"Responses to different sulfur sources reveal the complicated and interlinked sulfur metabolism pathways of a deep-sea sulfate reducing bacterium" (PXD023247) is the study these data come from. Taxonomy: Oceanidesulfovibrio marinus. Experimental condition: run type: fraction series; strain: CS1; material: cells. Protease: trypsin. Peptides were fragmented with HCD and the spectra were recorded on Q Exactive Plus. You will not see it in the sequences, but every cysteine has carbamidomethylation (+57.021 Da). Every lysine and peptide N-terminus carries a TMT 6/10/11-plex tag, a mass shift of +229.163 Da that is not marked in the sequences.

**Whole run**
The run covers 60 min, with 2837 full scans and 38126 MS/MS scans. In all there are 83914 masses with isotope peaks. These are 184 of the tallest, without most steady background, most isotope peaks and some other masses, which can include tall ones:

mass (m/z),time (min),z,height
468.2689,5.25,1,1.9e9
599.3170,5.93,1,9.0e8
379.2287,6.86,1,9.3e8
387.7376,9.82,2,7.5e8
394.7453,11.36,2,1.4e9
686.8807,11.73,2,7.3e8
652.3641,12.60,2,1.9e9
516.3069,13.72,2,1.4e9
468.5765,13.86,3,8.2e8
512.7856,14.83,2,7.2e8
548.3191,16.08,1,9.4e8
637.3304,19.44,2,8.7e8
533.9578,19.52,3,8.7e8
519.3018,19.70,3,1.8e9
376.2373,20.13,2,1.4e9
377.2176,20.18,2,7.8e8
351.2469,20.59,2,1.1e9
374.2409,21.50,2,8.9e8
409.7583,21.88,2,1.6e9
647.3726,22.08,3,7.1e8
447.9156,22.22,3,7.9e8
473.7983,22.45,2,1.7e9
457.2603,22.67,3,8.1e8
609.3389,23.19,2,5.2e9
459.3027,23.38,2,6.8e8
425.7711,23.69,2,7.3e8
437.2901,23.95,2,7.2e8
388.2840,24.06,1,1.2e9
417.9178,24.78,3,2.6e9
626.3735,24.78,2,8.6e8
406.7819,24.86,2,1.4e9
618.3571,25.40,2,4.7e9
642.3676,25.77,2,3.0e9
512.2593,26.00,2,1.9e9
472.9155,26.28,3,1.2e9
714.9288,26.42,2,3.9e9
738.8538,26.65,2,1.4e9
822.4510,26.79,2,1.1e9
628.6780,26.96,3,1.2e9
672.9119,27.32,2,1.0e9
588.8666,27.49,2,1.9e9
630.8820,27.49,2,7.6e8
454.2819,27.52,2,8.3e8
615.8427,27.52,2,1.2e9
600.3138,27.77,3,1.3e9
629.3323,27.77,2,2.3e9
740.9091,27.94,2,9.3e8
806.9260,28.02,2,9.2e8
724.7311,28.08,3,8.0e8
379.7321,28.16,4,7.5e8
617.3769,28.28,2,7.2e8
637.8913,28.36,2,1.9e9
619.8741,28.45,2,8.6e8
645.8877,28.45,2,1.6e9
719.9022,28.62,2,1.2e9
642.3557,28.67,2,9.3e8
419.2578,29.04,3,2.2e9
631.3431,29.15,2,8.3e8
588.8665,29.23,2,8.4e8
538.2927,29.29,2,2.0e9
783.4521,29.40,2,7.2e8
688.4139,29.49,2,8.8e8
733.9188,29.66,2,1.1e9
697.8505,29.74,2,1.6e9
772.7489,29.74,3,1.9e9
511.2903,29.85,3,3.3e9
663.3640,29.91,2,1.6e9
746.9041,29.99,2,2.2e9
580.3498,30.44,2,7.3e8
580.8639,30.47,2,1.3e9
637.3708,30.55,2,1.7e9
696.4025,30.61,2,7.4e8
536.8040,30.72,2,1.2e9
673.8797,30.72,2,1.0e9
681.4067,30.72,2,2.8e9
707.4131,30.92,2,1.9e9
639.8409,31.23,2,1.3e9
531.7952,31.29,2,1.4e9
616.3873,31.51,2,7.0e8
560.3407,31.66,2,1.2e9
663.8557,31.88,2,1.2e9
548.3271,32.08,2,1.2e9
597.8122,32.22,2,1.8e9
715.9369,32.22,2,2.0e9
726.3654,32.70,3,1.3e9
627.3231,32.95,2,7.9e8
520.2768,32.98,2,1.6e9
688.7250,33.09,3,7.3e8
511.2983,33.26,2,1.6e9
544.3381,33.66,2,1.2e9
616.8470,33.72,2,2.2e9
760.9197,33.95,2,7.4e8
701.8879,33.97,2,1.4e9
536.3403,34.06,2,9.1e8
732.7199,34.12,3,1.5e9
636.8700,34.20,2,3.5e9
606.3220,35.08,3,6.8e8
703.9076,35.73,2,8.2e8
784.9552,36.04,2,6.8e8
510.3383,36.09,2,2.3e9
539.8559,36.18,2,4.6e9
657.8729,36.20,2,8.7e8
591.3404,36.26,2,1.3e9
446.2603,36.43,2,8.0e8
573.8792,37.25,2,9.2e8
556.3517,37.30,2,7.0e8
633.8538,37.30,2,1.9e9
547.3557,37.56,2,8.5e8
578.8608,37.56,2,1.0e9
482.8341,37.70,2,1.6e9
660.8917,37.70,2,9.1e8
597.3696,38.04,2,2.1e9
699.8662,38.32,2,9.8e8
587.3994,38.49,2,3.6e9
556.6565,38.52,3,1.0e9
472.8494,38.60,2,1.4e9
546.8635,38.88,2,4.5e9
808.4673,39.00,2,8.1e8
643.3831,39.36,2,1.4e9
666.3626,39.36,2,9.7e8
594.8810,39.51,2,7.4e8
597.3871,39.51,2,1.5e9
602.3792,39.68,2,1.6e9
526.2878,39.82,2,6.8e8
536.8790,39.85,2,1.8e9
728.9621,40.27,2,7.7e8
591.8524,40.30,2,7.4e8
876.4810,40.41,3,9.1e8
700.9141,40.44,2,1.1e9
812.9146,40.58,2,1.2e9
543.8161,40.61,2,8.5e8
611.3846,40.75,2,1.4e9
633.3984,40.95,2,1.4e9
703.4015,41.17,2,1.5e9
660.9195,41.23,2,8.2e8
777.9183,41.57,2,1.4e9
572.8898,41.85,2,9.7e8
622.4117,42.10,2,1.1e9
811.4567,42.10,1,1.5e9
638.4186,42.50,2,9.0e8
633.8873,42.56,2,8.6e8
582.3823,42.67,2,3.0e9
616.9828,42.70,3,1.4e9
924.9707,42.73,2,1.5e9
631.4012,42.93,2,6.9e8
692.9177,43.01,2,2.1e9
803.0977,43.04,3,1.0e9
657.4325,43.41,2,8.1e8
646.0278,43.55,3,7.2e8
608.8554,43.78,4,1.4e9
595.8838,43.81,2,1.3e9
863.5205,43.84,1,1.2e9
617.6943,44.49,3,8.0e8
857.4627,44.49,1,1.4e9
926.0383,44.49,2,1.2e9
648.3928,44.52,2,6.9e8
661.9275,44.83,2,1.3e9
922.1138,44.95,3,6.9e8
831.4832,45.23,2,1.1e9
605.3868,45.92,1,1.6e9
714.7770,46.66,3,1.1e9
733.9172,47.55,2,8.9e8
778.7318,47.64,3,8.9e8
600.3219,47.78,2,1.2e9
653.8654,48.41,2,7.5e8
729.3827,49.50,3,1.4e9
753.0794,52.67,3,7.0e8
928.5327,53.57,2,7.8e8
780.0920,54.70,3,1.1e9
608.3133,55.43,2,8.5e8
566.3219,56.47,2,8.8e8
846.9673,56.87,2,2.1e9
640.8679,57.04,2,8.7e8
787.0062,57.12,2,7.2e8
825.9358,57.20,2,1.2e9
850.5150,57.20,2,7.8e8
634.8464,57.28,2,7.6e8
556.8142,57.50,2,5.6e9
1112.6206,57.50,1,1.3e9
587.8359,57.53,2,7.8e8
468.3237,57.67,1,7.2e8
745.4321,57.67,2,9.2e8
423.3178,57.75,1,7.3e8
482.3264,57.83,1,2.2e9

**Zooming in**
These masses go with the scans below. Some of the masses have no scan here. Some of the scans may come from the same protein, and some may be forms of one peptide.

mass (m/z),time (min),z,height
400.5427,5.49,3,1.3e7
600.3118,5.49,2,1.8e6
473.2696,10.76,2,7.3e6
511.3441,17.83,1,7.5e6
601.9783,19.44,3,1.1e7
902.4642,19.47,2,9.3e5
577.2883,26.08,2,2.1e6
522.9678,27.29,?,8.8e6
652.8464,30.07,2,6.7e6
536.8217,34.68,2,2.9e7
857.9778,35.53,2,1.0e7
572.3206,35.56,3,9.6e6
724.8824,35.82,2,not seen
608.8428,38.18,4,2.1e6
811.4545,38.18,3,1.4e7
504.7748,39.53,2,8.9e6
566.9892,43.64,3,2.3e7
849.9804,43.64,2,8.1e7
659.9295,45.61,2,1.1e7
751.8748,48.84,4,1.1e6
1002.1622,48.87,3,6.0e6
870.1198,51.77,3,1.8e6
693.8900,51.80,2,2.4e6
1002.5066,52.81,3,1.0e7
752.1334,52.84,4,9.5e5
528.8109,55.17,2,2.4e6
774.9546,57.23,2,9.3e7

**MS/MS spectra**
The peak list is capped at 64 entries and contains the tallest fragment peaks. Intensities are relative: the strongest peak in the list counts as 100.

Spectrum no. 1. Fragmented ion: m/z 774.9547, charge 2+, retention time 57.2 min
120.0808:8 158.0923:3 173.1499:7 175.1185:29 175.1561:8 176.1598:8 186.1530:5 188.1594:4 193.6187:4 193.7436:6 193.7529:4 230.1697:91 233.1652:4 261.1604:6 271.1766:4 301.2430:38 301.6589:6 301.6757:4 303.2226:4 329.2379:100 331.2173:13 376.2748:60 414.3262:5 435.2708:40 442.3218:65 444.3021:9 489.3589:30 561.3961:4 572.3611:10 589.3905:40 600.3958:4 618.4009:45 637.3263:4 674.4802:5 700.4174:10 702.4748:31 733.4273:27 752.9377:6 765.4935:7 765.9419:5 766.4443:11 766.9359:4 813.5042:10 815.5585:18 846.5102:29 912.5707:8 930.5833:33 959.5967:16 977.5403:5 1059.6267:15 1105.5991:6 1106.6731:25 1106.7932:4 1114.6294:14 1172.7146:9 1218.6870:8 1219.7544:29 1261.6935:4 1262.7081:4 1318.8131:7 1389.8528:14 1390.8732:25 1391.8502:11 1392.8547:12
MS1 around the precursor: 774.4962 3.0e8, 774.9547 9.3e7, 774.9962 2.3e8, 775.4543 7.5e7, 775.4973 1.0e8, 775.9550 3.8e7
Explained peaks: y1 (175.1185); y3 (435.2708); y5 (637.3263); y8 (977.5403); y9 (1105.5991); y10 (1218.6870); b1 (331.2173); b2 (444.3021); b3 (572.3611); b4 (700.4174); b5 (813.5042); b6 (912.5707); b8 (1114.6294); b9 (1261.6935); y1-NH3 (158.0923); y2-NH3 (271.1766); a1 (303.2226); p-H2O(2+) (765.9419); p-NH3(2+) (766.4443); immonium F (120.0808); whole tag (230.1697)
Sequence: TIQQLVSDFLR
P(correct): 99%
Likely co-fragmented peptide: VIFLLDEIK, charge 2, m/z 774.50; its peaks: y1 (376.2748); b2 (442.3218); y2 (489.3589); b3 (589.3905); y3 (618.4009); b4 (702.4748); y4 (733.4273); b5 (815.5585); y5 (846.5102); b6 (930.5833); y6 (959.5967); b7 (1059.6267); b8 (1172.7146); y8 (1219.7544)

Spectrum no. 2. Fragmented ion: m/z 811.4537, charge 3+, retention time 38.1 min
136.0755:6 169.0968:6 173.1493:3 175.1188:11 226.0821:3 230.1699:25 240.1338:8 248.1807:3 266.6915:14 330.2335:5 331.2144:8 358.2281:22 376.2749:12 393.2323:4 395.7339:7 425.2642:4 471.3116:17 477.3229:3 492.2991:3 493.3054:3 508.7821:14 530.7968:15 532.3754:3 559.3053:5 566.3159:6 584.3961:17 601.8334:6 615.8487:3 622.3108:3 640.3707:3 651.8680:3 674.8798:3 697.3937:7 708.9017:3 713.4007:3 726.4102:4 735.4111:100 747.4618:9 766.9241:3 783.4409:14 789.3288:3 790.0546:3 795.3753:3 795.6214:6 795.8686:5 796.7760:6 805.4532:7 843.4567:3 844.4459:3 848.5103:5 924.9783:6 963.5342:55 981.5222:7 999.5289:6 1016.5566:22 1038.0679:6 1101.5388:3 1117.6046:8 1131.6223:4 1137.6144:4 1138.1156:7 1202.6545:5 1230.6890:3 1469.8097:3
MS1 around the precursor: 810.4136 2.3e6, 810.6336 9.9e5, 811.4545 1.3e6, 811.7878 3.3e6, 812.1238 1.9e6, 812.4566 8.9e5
Explained peaks: y1 (175.1188); y2 (532.3754); y2(2+) (266.6915); y3(2+) (331.2144); y4(2+) (395.7339); y6 (1016.5566); y6(2+) (508.7821); y7 (1117.6046); y7(2+) (559.3053); y8 (1230.6890); y8(2+) (615.8487); y11 (1469.8097); y11(2+) (735.4111); y14(2+) (924.9783); y15(2+) (981.5222); y16(2+) (1038.0679); b1 (358.2281); b2 (471.3116); b3 (584.3961); b4 (747.4618); b5 (848.5103); b6 (963.5342); b8 (1131.6223); b9 (1202.6545); y6-NH3 (999.5289); y11-H2O(2+) (726.4102); a1 (330.2335); p-H2O(3+) (805.4532); internal PA (169.0968); internal PAA (240.1338); immonium Y (136.0755); whole tag (230.1699)
Sequence: QILYTDPAALTPEEEKR
P(correct): 99%

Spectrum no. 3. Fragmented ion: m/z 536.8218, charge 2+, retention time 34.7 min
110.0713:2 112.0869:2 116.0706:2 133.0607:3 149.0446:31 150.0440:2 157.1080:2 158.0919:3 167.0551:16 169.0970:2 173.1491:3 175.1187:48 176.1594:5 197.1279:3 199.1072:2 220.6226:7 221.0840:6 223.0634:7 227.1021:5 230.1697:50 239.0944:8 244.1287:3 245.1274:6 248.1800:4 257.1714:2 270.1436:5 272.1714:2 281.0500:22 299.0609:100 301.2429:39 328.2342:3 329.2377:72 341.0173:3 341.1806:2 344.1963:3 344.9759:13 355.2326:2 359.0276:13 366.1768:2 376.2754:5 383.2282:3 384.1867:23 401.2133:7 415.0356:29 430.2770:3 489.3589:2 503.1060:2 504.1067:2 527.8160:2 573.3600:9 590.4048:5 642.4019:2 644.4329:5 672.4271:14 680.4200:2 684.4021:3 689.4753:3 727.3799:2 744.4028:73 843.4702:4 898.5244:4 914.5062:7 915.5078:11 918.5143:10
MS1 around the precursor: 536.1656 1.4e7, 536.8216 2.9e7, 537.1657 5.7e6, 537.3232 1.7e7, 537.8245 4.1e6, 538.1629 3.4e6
Explained peaks: y1 (175.1187); y3 (401.2133); y6 (744.4028); b1 (329.2377); b3 (573.3600); b4 (672.4271); b6 (898.5244); y1-H2O (157.1080); y1-NH3 (158.0919); y3-NH3 (384.1867); y6-NH3 (727.3799); a1 (301.2429); a4 (644.4329); p-H2O(2+) (527.8160); internal VP (197.1279); internal PE-CO (199.1072); internal PE (227.1021); internal PF (245.1274); internal PFV (344.1963); immonium R-NH3 (112.0869); whole tag (230.1697)
Sequence: VPFVPER
P(correct): 80%
Runners-up: something else, 20%

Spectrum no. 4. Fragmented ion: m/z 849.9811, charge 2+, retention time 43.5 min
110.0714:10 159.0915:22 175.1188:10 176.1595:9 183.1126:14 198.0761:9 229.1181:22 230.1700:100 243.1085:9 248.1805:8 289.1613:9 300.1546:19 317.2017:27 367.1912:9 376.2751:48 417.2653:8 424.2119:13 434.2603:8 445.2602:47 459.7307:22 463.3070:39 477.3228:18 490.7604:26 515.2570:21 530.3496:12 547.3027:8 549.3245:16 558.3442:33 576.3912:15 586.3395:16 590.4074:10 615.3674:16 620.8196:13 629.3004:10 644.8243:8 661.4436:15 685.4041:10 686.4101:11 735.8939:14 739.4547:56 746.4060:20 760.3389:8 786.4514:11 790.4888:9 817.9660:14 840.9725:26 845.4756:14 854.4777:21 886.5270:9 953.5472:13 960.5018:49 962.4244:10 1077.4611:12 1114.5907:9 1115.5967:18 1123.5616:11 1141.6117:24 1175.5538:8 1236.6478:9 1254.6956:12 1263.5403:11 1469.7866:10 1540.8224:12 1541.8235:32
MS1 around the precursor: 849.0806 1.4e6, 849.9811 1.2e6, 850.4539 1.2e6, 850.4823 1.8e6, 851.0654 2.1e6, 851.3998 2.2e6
Explained peaks: y1 (376.2751); y2 (463.3070); y3 (576.3912); y4 (739.4547); y5 (854.4777); y6 (953.5472); y8 (1141.6117); y9 (1254.6956); b1 (317.2017); b2 (445.2602); b3 (558.3442); b4 (615.3674); b5 (746.4060); b6 (845.4756); b7 (960.5018); b8 (1123.5616); b9 (1236.6478); a2 (417.2653); a3 (530.3496); p-H2O(2+) (840.9725); whole tag (230.1700)
Sequence: SQLGMVDYLSK
P(correct): 99%

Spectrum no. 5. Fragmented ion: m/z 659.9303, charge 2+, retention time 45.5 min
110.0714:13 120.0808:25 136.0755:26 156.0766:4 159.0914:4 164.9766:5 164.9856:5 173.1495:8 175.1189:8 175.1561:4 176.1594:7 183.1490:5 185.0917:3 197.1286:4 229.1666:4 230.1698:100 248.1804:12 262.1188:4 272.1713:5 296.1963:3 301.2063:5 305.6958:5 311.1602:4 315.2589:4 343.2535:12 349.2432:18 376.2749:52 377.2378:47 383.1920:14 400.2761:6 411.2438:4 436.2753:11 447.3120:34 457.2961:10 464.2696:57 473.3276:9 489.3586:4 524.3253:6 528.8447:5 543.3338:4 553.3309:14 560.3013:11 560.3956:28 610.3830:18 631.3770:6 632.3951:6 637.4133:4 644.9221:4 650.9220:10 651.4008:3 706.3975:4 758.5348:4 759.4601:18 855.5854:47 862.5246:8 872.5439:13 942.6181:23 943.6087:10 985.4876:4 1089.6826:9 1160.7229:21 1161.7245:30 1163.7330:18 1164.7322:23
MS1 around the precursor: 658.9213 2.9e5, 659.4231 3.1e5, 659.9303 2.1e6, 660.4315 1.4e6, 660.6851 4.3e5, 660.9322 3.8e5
Explained peaks: y1 (376.2749); y2 (447.3120); y3 (560.3956); y5 (758.5348); y6 (855.5854); y7 (942.6181); b1 (377.2378); b2 (464.2696); b5 (759.4601); b6 (872.5439); a1 (349.2432); a2 (436.2753); p-H2O(2+) (650.9220); internal SP (185.0917); internal PV (197.1286); internal PVV (296.1963); immonium F (120.0808); whole tag (230.1698)
Sequence: FSPVVLAK
P(correct): 99%

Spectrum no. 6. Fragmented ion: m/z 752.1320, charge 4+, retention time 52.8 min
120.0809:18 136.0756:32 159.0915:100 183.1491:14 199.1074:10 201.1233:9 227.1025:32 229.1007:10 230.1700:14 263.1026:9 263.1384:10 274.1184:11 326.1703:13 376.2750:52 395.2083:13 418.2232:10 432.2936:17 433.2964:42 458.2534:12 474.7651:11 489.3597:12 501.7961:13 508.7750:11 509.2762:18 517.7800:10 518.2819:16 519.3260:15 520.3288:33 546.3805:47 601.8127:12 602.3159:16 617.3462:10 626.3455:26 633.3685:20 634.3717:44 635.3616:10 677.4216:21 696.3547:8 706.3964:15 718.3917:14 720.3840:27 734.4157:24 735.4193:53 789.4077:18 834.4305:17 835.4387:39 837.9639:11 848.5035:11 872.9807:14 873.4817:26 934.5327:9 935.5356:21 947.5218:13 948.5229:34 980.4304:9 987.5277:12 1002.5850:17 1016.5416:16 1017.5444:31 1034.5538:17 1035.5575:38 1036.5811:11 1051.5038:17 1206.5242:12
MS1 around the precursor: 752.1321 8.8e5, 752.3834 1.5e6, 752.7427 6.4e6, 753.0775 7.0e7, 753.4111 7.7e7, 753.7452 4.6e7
Explained peaks: y1 (376.2750); y2 (489.3597); y3 (546.3805); b2 (458.2534); b4 (626.3455); b5 (789.4077); b7 (1051.5038); immonium F (120.0809); immonium Y (136.0756); whole tag (230.1700)
Sequence: NNPAYFDVYDIDGDGTPEVM(ox)GIK selected as M+1
P(correct): 50%
Runners-up: NNPAYFDVYDIDGDGTP(ox)EVMGIK selected as M+1, 30%; something else, 20%

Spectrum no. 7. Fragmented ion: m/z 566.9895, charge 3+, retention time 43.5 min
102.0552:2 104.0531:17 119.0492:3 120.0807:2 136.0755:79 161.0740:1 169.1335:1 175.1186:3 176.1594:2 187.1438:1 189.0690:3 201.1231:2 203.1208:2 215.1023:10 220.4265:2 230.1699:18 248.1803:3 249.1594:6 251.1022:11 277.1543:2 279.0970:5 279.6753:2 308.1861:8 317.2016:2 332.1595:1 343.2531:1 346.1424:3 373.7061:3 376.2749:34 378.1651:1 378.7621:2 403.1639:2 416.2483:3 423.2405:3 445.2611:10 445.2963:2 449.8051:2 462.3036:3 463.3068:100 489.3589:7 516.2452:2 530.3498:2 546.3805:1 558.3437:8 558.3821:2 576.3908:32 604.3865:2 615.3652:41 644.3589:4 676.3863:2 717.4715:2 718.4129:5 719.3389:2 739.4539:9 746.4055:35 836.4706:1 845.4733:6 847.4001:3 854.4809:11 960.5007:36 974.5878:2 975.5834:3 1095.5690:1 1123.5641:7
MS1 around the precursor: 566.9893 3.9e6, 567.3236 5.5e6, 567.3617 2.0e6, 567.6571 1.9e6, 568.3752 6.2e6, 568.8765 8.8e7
The same neutral mass as scan 4, at another charge and at about the same time. Recurring here: that scan's b6, b7, b8, y1, y2, y3, y4 and y5.
Explained peaks: y1 (376.2749); y2 (463.3068); y3 (576.3908); y4 (739.4539); y5 (854.4809); b1 (317.2016); b2 (445.2611); b3 (558.3437); b4 (615.3652); b5 (746.4055); b6 (845.4733); b7 (960.5007); b8 (1123.5641); y2-H2O (445.2963); y3-H2O (558.3821); y5-H2O (836.4706); a3 (530.3498); a5 (718.4129); a8 (1095.5690); internal GM-CO (161.0740); internal GM (189.0690); internal LS (201.1231); internal VD (215.1023); internal YL-CO (249.1594); internal DY-CO (251.1022); internal YL (277.1543); internal DY (279.0970); internal MVD (346.1424); internal VDY (378.1651); internal GMVD (403.1639); immonium M (104.0531); immonium Y (136.0755); whole tag (230.1699)
Sequence: SQLGMVDYLSK
P(correct): 99%

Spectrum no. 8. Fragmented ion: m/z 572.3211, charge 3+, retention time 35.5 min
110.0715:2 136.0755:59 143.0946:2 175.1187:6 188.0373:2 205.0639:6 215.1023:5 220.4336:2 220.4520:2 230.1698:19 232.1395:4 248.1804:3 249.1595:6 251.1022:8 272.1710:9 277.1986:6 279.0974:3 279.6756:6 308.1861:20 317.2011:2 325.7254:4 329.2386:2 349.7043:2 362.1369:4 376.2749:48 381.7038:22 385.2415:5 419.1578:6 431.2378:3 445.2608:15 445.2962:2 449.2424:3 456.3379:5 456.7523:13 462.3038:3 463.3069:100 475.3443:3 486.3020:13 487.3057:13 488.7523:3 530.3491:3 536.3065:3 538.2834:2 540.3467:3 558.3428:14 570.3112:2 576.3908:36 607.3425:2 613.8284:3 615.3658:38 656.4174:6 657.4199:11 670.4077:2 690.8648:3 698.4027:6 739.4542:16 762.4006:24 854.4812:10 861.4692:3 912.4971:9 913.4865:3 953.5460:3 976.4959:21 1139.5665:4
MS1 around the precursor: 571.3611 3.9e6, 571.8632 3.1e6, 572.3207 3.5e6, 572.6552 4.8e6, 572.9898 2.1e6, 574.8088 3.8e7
Against scan 4, this peptide measures about 15.99 Da heavier. The peaks in common include that scan's b3, b4, y1, y2, y3, y4, y5 and y6. Shifted by that mass: that scan's b5 to 762.4006, b6 to 861.4692, b7 to 976.4959, b8 to 1139.5665.
Explained peaks: y1 (376.2749); y2 (463.3069); y3 (576.3908); y4 (739.4542); y5 (854.4812); y6 (953.5460); b1 (317.2011); b2 (445.2608); b3 (558.3428); b4 (615.3658); b5 (762.4006); b6 (861.4692); b7 (976.4959); b8 (1139.5665); y2-H2O (445.2962); b5-CH4SO (698.4027); b7-CH4SO (912.4971); a3 (530.3491); internal GM(ox) (205.0639); internal VD (215.1023); internal DY-CO (251.1022); internal DY (279.0974); internal M(ox)VD (362.1369); internal GM(ox)VD (419.1578); immonium Y (136.0755); whole tag (230.1698)
Sequence: SQLGM(ox)VDYLSK
P(correct): 99%

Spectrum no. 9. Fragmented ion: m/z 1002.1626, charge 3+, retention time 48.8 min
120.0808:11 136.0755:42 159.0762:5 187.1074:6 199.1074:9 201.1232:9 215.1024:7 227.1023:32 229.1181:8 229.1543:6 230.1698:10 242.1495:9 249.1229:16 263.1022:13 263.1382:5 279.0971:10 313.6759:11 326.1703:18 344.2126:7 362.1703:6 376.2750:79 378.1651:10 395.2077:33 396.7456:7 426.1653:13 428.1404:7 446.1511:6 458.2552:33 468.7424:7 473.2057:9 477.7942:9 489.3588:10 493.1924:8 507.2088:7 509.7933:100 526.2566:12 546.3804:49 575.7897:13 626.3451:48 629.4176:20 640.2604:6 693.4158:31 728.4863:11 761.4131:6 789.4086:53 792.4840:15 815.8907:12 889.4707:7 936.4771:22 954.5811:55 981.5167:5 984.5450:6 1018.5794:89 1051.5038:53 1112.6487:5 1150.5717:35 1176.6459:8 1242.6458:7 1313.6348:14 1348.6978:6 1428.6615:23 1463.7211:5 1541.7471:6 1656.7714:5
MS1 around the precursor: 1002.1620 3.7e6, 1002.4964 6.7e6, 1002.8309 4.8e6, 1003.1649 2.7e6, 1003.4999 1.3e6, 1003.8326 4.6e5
Explained peaks: y1 (376.2750); y2 (489.3588); y3 (546.3804); y4 (693.4158); y5 (792.4840); y5(2+) (396.7456); y7 (1018.5794); y7(2+) (509.7933); y9 (1176.6459); y11 (1348.6978); y12 (1463.7211); b1 (344.2126); b2 (458.2552); b4 (626.3451); b5 (789.4086); b6 (936.4771); b7 (1051.5038); b8 (1150.5717); b9 (1313.6348); b10 (1428.6615); b11 (1541.7471); b12 (1656.7714); y4-CH4SO (629.4176); y5-CH4SO (728.4863); y7-CH4SO (954.5811); y7-CH4SO(2+) (477.7942); y9-CH4SO (1112.6487); a5 (761.4131); internal GT (159.0762); internal DV-CO (187.1074); internal TP (199.1074); internal DI-CO (201.1232); internal DV (215.1024); internal PE (227.1023); internal DI (229.1181); internal FD (263.1022); internal VY (263.1382); internal YD (279.0971); internal PEV (326.1703); internal FDV (362.1703); internal DVY (378.1651); internal YFD (426.1653); internal PEVM(ox) (473.2057); internal DVYD (493.1924); internal YDID (507.2088); immonium F (120.0808); immonium Y (136.0755); whole tag (230.1698)
Sequence: NNPAYFDVYDIDGDGTPEVM(ox)GIK
P(correct): 99%

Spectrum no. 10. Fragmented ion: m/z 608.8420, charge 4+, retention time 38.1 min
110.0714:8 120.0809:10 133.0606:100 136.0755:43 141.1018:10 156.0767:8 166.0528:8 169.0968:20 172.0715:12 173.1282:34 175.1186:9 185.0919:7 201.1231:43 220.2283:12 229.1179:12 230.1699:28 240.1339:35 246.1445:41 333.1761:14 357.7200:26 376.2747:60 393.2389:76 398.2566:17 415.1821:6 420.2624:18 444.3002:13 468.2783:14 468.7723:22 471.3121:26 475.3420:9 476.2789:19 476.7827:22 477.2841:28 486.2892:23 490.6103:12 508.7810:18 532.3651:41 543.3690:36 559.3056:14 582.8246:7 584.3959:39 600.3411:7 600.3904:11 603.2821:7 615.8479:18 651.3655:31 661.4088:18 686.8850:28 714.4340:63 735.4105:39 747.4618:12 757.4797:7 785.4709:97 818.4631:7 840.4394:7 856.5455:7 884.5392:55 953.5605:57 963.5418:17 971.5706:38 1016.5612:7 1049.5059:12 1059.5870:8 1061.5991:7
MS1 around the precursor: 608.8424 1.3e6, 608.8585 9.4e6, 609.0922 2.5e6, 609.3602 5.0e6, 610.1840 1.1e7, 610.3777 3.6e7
The same neutral mass as scan 2, at another charge and at about the same time. Shared peaks include scan 2's b4, b6, y1, y6, y6(2+), y7(2+), y8(2+) and y11(2+).
Explained peaks: y1 (175.1186); y6 (1016.5612); y6(2+) (508.7810); y7(2+) (559.3056); y8(2+) (615.8479); y9(2+) (651.3655); y10(2+) (686.8850); y11(2+) (735.4105); y11(3+) (490.6103); b2 (471.3121); b3 (584.3959); b4 (747.4618); b6 (963.5418); internal PAA (240.1339); immonium Y (136.0755); whole tag (230.1699)
Sequence: QILYTDPAALTPEEEKR
P(correct): 99%

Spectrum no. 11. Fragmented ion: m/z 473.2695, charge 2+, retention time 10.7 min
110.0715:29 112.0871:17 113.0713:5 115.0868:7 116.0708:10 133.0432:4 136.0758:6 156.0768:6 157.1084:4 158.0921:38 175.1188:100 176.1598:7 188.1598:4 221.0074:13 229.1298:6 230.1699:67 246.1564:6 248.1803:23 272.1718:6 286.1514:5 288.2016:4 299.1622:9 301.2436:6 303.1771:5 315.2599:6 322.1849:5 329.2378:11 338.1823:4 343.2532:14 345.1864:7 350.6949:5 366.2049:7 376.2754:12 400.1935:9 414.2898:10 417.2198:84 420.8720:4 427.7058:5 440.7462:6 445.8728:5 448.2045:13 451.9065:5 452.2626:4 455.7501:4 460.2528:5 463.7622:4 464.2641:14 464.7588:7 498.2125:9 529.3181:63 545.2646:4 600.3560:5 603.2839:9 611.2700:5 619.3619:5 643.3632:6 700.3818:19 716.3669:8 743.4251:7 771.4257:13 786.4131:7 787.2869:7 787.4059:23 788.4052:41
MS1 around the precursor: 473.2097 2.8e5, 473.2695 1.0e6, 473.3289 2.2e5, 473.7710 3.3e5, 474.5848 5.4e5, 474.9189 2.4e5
Explained peaks: y1 (175.1188); y2 (246.1564); y3 (303.1771); y4 (417.2198); y6 (603.2839); b1 (343.2532); b2 (414.2898); b3 (529.3181); b4 (643.3632); b5 (700.3818); b6 (771.4257); y1-H2O (157.1084); y1-NH3 (158.0921); y2-NH3 (229.1298); y3-NH3 (286.1514); y4-NH3 (400.1935); a1 (315.2599); a6 (743.4251); p-H2O(2+) (464.2641); p-NH3(2+) (464.7588); immonium R-NH3 (112.0871); whole tag (230.1699)
Sequence: LADNGAR
P(correct): 99%

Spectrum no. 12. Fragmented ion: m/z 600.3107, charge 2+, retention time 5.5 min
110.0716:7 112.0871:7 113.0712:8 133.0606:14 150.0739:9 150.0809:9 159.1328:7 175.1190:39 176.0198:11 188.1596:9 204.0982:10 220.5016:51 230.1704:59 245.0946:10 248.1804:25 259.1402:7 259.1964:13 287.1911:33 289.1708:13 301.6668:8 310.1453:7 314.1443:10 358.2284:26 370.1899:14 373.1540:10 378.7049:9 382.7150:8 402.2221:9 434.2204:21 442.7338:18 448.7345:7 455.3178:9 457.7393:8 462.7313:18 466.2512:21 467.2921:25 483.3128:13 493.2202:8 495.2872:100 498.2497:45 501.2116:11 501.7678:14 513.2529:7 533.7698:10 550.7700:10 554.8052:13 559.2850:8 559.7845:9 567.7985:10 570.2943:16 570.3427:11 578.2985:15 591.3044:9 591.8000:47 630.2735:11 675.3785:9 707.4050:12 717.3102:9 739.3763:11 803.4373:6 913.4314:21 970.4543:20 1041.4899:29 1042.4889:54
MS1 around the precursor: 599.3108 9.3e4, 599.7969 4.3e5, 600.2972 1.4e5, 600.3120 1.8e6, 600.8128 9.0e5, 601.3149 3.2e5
Explained peaks: y1 (175.1190); y4 (493.2202); y5 (630.2735); y6 (717.3102); y8 (913.4314); b1 (287.1911); b3 (483.3128); b4 (570.3427); b5 (707.4050); b6(2+) (382.7150); b7(2+) (462.7313); b8(2+) (513.2529); y2-NH3 (259.1402); a1 (259.1964); a3 (455.3178); p-H2O(2+) (591.3044); p-NH3(2+) (591.8000); immonium H (110.0716); immonium R-NH3 (112.0871); whole tag (230.1704)
Sequence: GPVSHGCTR
P(correct): 99%

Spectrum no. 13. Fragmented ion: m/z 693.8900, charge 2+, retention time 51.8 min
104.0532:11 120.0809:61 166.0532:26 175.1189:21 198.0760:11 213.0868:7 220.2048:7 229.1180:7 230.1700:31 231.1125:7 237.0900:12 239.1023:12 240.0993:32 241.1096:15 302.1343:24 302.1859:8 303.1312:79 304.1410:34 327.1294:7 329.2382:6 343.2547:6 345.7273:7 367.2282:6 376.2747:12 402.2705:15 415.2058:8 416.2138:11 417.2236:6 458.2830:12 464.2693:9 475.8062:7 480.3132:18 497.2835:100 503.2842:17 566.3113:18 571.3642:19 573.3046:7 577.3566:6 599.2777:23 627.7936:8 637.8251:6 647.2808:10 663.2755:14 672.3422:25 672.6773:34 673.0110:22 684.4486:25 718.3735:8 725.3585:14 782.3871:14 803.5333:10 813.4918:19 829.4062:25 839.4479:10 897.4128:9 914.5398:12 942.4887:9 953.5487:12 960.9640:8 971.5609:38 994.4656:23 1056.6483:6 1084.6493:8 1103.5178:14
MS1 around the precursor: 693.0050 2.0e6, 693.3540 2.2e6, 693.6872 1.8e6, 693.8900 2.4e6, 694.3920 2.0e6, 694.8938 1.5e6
Explained peaks: no assignments
Sequence: unassigned

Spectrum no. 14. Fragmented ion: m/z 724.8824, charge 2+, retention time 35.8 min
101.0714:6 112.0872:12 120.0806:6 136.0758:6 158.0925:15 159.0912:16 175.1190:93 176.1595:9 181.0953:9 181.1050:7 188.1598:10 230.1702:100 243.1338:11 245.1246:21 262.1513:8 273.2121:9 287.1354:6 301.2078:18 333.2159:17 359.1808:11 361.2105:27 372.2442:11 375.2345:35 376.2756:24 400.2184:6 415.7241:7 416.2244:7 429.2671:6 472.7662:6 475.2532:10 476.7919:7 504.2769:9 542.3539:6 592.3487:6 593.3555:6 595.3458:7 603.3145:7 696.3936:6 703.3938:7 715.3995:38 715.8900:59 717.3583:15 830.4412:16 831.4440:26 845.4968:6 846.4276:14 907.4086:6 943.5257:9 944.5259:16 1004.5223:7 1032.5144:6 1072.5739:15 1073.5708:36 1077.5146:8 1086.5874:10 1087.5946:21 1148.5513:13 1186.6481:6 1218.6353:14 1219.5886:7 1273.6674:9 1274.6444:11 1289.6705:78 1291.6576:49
Explained peaks: y1 (175.1190); y7 (907.4086); y9 (1077.5146); y10 (1148.5513); b1 (301.2078); b2 (372.2442); b3 (429.2671); b4 (542.3539); b7 (846.4276); b8 (1032.5144); b10 (1274.6444); y1-NH3 (158.0925); y2-NH3 (287.1354); y3-NH3 (400.2184); a1 (273.2121); a8 (1004.5223); immonium R-NH3 (112.0872); immonium W (159.0912); whole tag (230.1702)
Sequence: AAGLCSGWLER
P(correct): 99%

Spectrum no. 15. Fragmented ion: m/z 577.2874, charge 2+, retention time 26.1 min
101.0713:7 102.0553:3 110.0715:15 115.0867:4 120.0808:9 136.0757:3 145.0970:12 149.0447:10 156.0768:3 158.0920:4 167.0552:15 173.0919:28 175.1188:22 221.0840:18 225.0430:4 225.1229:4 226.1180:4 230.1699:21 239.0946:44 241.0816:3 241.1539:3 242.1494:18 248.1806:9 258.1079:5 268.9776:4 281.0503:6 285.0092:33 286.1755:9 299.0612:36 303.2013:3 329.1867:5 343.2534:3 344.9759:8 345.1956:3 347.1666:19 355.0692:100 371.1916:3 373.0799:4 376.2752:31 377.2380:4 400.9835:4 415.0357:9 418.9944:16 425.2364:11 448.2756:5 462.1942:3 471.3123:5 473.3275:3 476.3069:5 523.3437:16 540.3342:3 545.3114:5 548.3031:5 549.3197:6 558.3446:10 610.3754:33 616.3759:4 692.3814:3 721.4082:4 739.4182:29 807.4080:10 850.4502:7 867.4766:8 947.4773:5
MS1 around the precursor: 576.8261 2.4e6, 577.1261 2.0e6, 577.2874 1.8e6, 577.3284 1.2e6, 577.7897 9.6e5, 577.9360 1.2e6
Explained peaks: y1 (175.1188); y3 (347.1666); y4 (462.1942); b1 (345.1956); b3 (545.3114); b4 (692.3814); b5 (807.4080); y1-NH3 (158.0920); immonium F (120.0808); whole tag (230.1699)
Sequence: DSLFN(deam)GDR
P(correct): 60%
Runners-up: something else, 40%

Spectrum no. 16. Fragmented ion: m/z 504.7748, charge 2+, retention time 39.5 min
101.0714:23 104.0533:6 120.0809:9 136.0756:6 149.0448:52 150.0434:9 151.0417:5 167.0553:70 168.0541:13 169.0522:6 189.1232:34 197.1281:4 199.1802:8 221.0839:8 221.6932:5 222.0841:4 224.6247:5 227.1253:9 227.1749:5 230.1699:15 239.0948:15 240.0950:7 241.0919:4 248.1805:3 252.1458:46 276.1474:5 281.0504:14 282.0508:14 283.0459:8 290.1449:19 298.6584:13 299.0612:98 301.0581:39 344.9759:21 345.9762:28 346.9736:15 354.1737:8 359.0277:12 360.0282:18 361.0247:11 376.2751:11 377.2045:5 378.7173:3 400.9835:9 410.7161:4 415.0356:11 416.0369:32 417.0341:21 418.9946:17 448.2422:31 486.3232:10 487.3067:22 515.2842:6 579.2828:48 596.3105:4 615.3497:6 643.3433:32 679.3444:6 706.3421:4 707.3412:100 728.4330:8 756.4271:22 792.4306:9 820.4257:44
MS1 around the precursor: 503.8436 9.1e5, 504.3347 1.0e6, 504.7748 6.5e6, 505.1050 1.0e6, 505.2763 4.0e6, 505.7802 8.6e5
Explained peaks: y2 (189.1232); b1 (377.2045); b2 (448.2422); b3 (579.2828); b4 (707.3412); b5 (820.4257); b3-CH4SO (515.2842); b4-CH4SO (643.3433); b5-CH4SO (756.4271); a4 (679.3444); a5 (792.4306); immonium Q (101.0714); immonium M (104.0533); whole tag (230.1699)
Sequence: M(ox)AMQLLG
P(correct): 95%

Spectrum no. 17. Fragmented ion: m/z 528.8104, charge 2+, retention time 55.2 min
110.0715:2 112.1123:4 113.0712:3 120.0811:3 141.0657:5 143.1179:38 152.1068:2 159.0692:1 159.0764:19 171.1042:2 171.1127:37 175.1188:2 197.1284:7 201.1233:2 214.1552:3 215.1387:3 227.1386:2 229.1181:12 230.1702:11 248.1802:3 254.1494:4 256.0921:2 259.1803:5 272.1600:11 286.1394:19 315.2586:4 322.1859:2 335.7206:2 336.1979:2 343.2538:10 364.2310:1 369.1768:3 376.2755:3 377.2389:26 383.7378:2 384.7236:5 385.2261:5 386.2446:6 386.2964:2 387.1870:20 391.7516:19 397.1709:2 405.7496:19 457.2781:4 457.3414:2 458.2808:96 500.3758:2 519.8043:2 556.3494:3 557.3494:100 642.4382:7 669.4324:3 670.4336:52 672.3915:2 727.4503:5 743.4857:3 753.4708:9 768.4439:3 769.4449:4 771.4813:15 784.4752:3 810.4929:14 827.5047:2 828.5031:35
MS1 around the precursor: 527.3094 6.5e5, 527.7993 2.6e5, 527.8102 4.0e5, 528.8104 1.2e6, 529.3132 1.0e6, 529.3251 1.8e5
Explained peaks: no assignments
Sequence: no confident match

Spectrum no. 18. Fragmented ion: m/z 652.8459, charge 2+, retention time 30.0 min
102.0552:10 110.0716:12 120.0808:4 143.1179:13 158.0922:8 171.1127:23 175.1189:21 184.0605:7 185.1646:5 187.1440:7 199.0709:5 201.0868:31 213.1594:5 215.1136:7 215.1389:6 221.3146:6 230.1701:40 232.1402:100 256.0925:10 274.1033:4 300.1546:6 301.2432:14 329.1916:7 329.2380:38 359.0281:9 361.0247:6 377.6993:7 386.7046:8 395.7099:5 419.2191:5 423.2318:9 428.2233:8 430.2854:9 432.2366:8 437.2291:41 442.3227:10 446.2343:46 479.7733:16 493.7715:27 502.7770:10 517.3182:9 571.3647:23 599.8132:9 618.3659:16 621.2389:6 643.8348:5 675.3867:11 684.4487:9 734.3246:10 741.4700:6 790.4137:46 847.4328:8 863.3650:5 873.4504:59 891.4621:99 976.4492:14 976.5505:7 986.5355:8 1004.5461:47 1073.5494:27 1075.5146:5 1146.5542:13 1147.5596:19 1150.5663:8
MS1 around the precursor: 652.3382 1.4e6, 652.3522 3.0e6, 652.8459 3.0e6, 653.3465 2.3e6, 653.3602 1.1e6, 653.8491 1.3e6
Explained peaks: y1 (175.1189); y2 (232.1402); y6 (621.2389); y7 (734.3246); y8 (863.3650); y9 (976.4492); b1 (329.2380); b2 (442.3227); b3 (571.3647); b4 (684.4487); b5 (741.4700); b8 (1073.5494); y1-NH3 (158.0922); y2-NH3 (215.1136); y5-NH3(2+) (274.1033); a1 (301.2432); p-H2O(2+) (643.8348); internal EIG (300.1546); immonium E (102.0552); whole tag (230.1701)
Sequence: VLEIGCGDGR
P(correct): 99%

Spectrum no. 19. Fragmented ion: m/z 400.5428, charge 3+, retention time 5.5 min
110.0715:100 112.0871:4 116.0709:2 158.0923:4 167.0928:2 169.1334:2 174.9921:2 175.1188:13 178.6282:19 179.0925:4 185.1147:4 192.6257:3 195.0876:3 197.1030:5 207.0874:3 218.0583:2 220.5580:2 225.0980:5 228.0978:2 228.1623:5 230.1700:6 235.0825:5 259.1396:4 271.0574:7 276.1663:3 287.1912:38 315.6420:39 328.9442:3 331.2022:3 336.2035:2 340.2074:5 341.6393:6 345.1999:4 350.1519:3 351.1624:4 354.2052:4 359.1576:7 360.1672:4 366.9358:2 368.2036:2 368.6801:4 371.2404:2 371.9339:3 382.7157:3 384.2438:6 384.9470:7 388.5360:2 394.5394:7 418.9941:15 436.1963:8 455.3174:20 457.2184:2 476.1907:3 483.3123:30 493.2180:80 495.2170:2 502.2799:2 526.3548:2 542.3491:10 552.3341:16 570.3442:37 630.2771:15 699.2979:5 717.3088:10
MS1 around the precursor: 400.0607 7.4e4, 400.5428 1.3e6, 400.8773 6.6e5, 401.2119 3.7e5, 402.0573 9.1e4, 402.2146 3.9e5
Same neutral mass as scan 12, at another charge and at about the same time. The peaks in common include that scan's b1, b3, b4, b6(2+), y1, y4, y5 and y6.
Explained peaks: y1 (175.1188); y2 (276.1663); y3 (436.1963); y4 (493.2180); y5 (630.2771); y5(2+) (315.6420); y6 (717.3088); y6(2+) (359.1576); y8(2+) (457.2184); b1 (287.1912); b2 (384.2438); b3 (483.3123); b4 (570.3442); b5(2+) (354.2052); b6(2+) (382.7157); y1-NH3 (158.0923); y2-NH3 (259.1396); y4-NH3 (476.1907); y6-H2O (699.2979); y6-H2O(2+) (350.1519); b4-H2O (552.3341); b5-H2O(2+) (345.1999); a3 (455.3174); a4 (542.3491); p-H2O(3+) (394.5394); internal HG-CO (167.0928); internal HG (195.0876); internal SH-CO (197.1030); internal SH-H2O (207.0874); internal GC (218.0583); internal SH (225.0980); immonium H (110.0715); immonium R-NH3 (112.0871); whole tag (230.1700)
Sequence: GPVSHGCTR
P(correct): 99%

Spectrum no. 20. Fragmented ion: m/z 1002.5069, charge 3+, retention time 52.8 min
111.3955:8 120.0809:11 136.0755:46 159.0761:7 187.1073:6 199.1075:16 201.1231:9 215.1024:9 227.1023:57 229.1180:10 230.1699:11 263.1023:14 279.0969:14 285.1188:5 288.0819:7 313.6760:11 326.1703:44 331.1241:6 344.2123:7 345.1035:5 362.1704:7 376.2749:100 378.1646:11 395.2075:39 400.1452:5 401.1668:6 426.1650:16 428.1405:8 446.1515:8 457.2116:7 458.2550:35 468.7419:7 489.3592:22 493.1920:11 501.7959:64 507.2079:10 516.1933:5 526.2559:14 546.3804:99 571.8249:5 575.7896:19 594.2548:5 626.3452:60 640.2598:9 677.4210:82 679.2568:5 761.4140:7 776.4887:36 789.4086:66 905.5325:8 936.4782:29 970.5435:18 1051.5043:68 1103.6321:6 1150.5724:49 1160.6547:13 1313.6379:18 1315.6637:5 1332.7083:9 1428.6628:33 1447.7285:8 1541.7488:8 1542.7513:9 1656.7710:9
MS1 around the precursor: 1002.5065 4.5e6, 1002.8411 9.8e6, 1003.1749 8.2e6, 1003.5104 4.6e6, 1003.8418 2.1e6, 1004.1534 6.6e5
Explained peaks: y1 (376.2749); y2 (489.3592); y3 (546.3804); y4 (677.4210); y5 (776.4887); y6 (905.5325); b1 (344.2123); b2 (458.2550); b4 (626.3452); b5 (789.4086); b6 (936.4782); b7 (1051.5043); b8 (1150.5724); b9 (1313.6379); b10 (1428.6628); b11 (1541.7488); b12 (1656.7710); a5 (761.4140); internal GT (159.0761); internal DV-CO (187.1073); internal DI-CO (201.1231); internal DV (215.1024); internal DI (229.1180); internal FD (263.1023); internal YD (279.0969); internal DGD (288.0819); internal GDGT (331.1241); internal DGDG (345.1035); internal FDV (362.1704); internal DVY (378.1646); internal DIDG (401.1668); internal YFD (426.1650); internal DVYD (493.1920); internal YDID (507.2079); internal PAYFD (594.2548); immonium F (120.0809); immonium Y (136.0755); whole tag (230.1699); b11 M+1 (1542.7513)
Sequence: NNPAYFDVYDIDGDGTP(ox)EVMGIK selected as M+1
P(correct): 90%

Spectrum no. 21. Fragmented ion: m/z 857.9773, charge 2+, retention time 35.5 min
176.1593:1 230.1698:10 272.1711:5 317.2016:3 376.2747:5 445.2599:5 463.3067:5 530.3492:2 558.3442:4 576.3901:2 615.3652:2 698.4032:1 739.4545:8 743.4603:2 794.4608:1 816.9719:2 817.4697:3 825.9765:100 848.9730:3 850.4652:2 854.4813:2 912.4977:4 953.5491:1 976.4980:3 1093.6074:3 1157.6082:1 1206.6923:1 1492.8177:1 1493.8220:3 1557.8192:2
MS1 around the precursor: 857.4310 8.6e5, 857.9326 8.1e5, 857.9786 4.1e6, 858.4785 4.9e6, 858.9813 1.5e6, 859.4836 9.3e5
Same neutral mass as scan 8, at another charge and at about the same time. The peaks in common include that scan's b4, b7, y1, y2, y3, y4, y5 and y6.
Explained peaks: y1 (376.2747); y2 (463.3067); y3 (576.3901); y4 (739.4545); y5 (854.4813); y6 (953.5491); y8 (1157.6082); b1 (317.2016); b2 (445.2599); b3 (558.3442); b4 (615.3652); b7 (976.4980); y8-CH4SO (1093.6074); y9-CH4SO (1206.6923); b5-CH4SO (698.4032); b7-CH4SO (912.4977); a3 (530.3492); p-CH4SO(2+) (825.9765); p-H2O(2+) (848.9730); whole tag (230.1698)
Sequence: SQLGM(ox)VDYLSK
P(correct): 99%

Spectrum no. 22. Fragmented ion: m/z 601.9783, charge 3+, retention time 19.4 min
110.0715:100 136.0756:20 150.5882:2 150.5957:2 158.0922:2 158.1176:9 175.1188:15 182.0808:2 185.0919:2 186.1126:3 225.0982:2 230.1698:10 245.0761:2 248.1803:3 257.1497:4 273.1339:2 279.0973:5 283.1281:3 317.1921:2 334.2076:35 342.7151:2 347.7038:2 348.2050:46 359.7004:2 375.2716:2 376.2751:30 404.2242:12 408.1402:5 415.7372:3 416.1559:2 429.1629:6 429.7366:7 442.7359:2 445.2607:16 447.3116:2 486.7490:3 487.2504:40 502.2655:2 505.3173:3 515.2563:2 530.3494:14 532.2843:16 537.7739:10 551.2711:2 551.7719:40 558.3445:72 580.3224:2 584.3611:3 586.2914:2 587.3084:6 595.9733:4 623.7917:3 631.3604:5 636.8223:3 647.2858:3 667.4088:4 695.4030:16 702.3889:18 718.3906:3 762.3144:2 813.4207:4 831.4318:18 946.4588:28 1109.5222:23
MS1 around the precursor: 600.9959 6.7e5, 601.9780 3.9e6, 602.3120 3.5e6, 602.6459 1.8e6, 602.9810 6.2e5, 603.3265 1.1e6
Explained peaks: y1 (175.1188); y3 (317.1921); y4 (404.2242); y5 (532.2843); y7 (702.3889); y8 (831.4318); y9 (946.4588); y10 (1109.5222); y11(2+) (623.7917); b2 (445.2607); b3 (558.3445); b4 (695.4030); b4(2+) (348.2050); b5(2+) (429.7366); b6(2+) (487.2504); b7(2+) (551.7719); b9(2+) (636.8223); y1-NH3 (158.0922); y3-NH3(2+) (150.5882); y5-NH3 (515.2563); y6-NH3 (586.2914); y8-H2O (813.4207); a3 (530.3494); a4 (667.4088); p-H2O(3+) (595.9733); internal DE (245.0761); internal YD (279.0973); internal YDE (408.1402); internal HYD (416.1559); immonium H (110.0715); immonium Y (136.0756); whole tag (230.1698)
Sequence: TNLHYDEVAQSAAR
P(correct): 99%

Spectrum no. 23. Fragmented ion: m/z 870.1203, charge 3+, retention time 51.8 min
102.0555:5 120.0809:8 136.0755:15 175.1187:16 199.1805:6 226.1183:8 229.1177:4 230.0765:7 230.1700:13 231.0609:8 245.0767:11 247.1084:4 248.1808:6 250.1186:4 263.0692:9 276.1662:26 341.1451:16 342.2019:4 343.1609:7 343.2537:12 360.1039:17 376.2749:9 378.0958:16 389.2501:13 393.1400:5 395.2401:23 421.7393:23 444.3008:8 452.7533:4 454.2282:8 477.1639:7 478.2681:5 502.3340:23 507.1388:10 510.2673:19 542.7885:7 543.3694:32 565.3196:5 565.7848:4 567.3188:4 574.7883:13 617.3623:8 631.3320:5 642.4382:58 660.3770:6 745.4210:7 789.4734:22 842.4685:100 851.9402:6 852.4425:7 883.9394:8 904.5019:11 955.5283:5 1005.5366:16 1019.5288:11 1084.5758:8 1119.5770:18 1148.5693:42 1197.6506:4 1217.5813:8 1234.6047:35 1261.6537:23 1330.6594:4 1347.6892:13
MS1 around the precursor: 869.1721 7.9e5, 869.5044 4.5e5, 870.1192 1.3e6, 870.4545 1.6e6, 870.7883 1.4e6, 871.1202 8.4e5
Explained peaks: y1 (175.1187); y2 (276.1662); y3 (389.2501); y4 (502.3340); y5 (617.3623); y6 (745.4210); y7 (842.4685); y7(2+) (421.7393); y8 (1005.5366); y9 (1119.5770); y10 (1234.6047); y11 (1347.6892); b1 (343.2537); b2 (444.3008); b3 (543.3694); b4 (642.4382); b5 (789.4734); b6 (904.5019); b7 (1019.5288); b8 (1148.5693); b9 (1261.6537); y10-NH3 (1217.5813); y11-NH3 (1330.6594); b7-CH4SO (955.5283); b8-CH4SO (1084.5758); b9-CH4SO (1197.6506); internal PQ (226.1183); internal ID (229.1177); internal DN (230.0765); internal DD (231.0609); internal DE (245.0767); internal VM(ox) (247.1084); internal M(ox)D (263.0692); internal PQD (341.1451); internal LID (342.2019); internal IDN (343.1609); internal DDE (360.1039); internal M(ox)DD (378.0958); internal DNY (393.1400); internal PQDL (454.2282); internal VM(ox)DD (477.1639); internal M(ox)DDE (507.1388); immonium E (102.0555); immonium Y (136.0755); whole tag (230.1700)
Sequence: ITVVM(ox)DDELIDNYPQDLITR
P(correct): 99%

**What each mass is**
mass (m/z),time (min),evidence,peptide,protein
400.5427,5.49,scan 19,GPVSHGCTR,"L,D-transpeptidase catalytic domain (A0ABX6NGZ4)"
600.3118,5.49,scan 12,GPVSHGCTR,"L,D-transpeptidase catalytic domain (A0ABX6NGZ4)"
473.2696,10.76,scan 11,LADNGAR,"L,D-transpeptidase catalytic domain (A0ABX6NGZ4)"
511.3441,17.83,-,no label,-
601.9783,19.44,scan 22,TNLHYDEVAQSAAR,Glycosyltransferase RgtA/B/C/D-like domain-containing protein (A0ABX6NJH2)
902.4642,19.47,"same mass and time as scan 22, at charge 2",TNLHYDEVAQSAAR,Glycosyltransferase RgtA/B/C/D-like domain-containing protein (A0ABX6NJH2)
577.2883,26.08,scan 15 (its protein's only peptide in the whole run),DSLFN(deam)GDR (uncertain),"Integration host factor subunit beta (A0A6P1ZEJ2), if the peptide is right (rests on one peptide)"
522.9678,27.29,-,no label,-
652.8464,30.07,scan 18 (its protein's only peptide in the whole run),VLEIGCGDGR,Methyltransferase type 11 domain-containing protein (A0A6P1ZJY4) (rests on one peptide)
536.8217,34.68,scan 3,VPFVPER (uncertain),"Glycosyltransferase RgtA/B/C/D-like domain-containing protein (A0ABX6NJH2), if the peptide is right"
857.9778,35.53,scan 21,SQLGM(ox)VDYLSK,"L,D-transpeptidase catalytic domain (A0ABX6NGZ4)"
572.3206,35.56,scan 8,SQLGM(ox)VDYLSK,"L,D-transpeptidase catalytic domain (A0ABX6NGZ4)"
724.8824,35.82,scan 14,AAGLCSGWLER,"L,D-transpeptidase catalytic domain (A0ABX6NGZ4)"
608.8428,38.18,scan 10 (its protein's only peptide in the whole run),QILYTDPAALTPEEEKR,Hydroxyacid dehydrogenase (A0ABX6NI82) (rests on one peptide)
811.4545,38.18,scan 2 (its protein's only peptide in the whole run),QILYTDPAALTPEEEKR,Hydroxyacid dehydrogenase (A0ABX6NI82) (rests on one peptide)
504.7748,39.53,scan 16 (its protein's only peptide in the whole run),M(ox)AMQLLG,Flagellin (A0A6P1ZKT9) (rests on one peptide)
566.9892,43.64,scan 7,SQLGMVDYLSK,"L,D-transpeptidase catalytic domain (A0ABX6NGZ4)"
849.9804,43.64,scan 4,SQLGMVDYLSK,"L,D-transpeptidase catalytic domain (A0ABX6NGZ4)"
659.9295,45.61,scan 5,FSPVVLAK,Glycosyltransferase RgtA/B/C/D-like domain-containing protein (A0ABX6NJH2)
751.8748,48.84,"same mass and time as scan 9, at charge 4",NNPAYFDVYDIDGDGTPEVM(ox)GIK,"L,D-transpeptidase catalytic domain (A0ABX6NGZ4)"
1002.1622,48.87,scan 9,NNPAYFDVYDIDGDGTPEVM(ox)GIK,"L,D-transpeptidase catalytic domain (A0ABX6NGZ4)"
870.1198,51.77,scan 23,ITVVM(ox)DDELIDNYPQDLITR,"L,D-transpeptidase catalytic domain (A0ABX6NGZ4)"
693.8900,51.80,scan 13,no label,-
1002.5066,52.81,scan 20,NNPAYFDVYDIDGDGTP(ox)EVMGIK selected as M+1,"L,D-transpeptidase catalytic domain (A0ABX6NGZ4)"
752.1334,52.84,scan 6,NNPAYFDVYDIDGDGTPEVM(ox)GIK selected as M+1 (site uncertain),"L,D-transpeptidase catalytic domain (A0ABX6NGZ4)"
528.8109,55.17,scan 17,no label,-
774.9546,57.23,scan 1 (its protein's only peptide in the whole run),TIQQLVSDFLR,Uncharacterized protein (A0A6P1ZCB0) (rests on one peptide)

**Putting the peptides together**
- Scans 4, 6, 7, 8, 9, 11, 12, 14, 19, 20, 21 and 23: 6 peptides of L,D-transpeptidase catalytic domain (E8L03_10390, A0ABX6NGZ4). These scans cover residues 102-121, 149-155, 192-202, 318-328, 390-398 and 426-448 of its 567 residues.
- Scans 5 and 22: 2 peptides of Glycosyltransferase RgtA/B/C/D-like domain-containing protein (E8L03_15705, A0ABX6NJH2). These scans cover residues 233-240 and 514-527 of its 557 residues. Scan 3 may belong here too.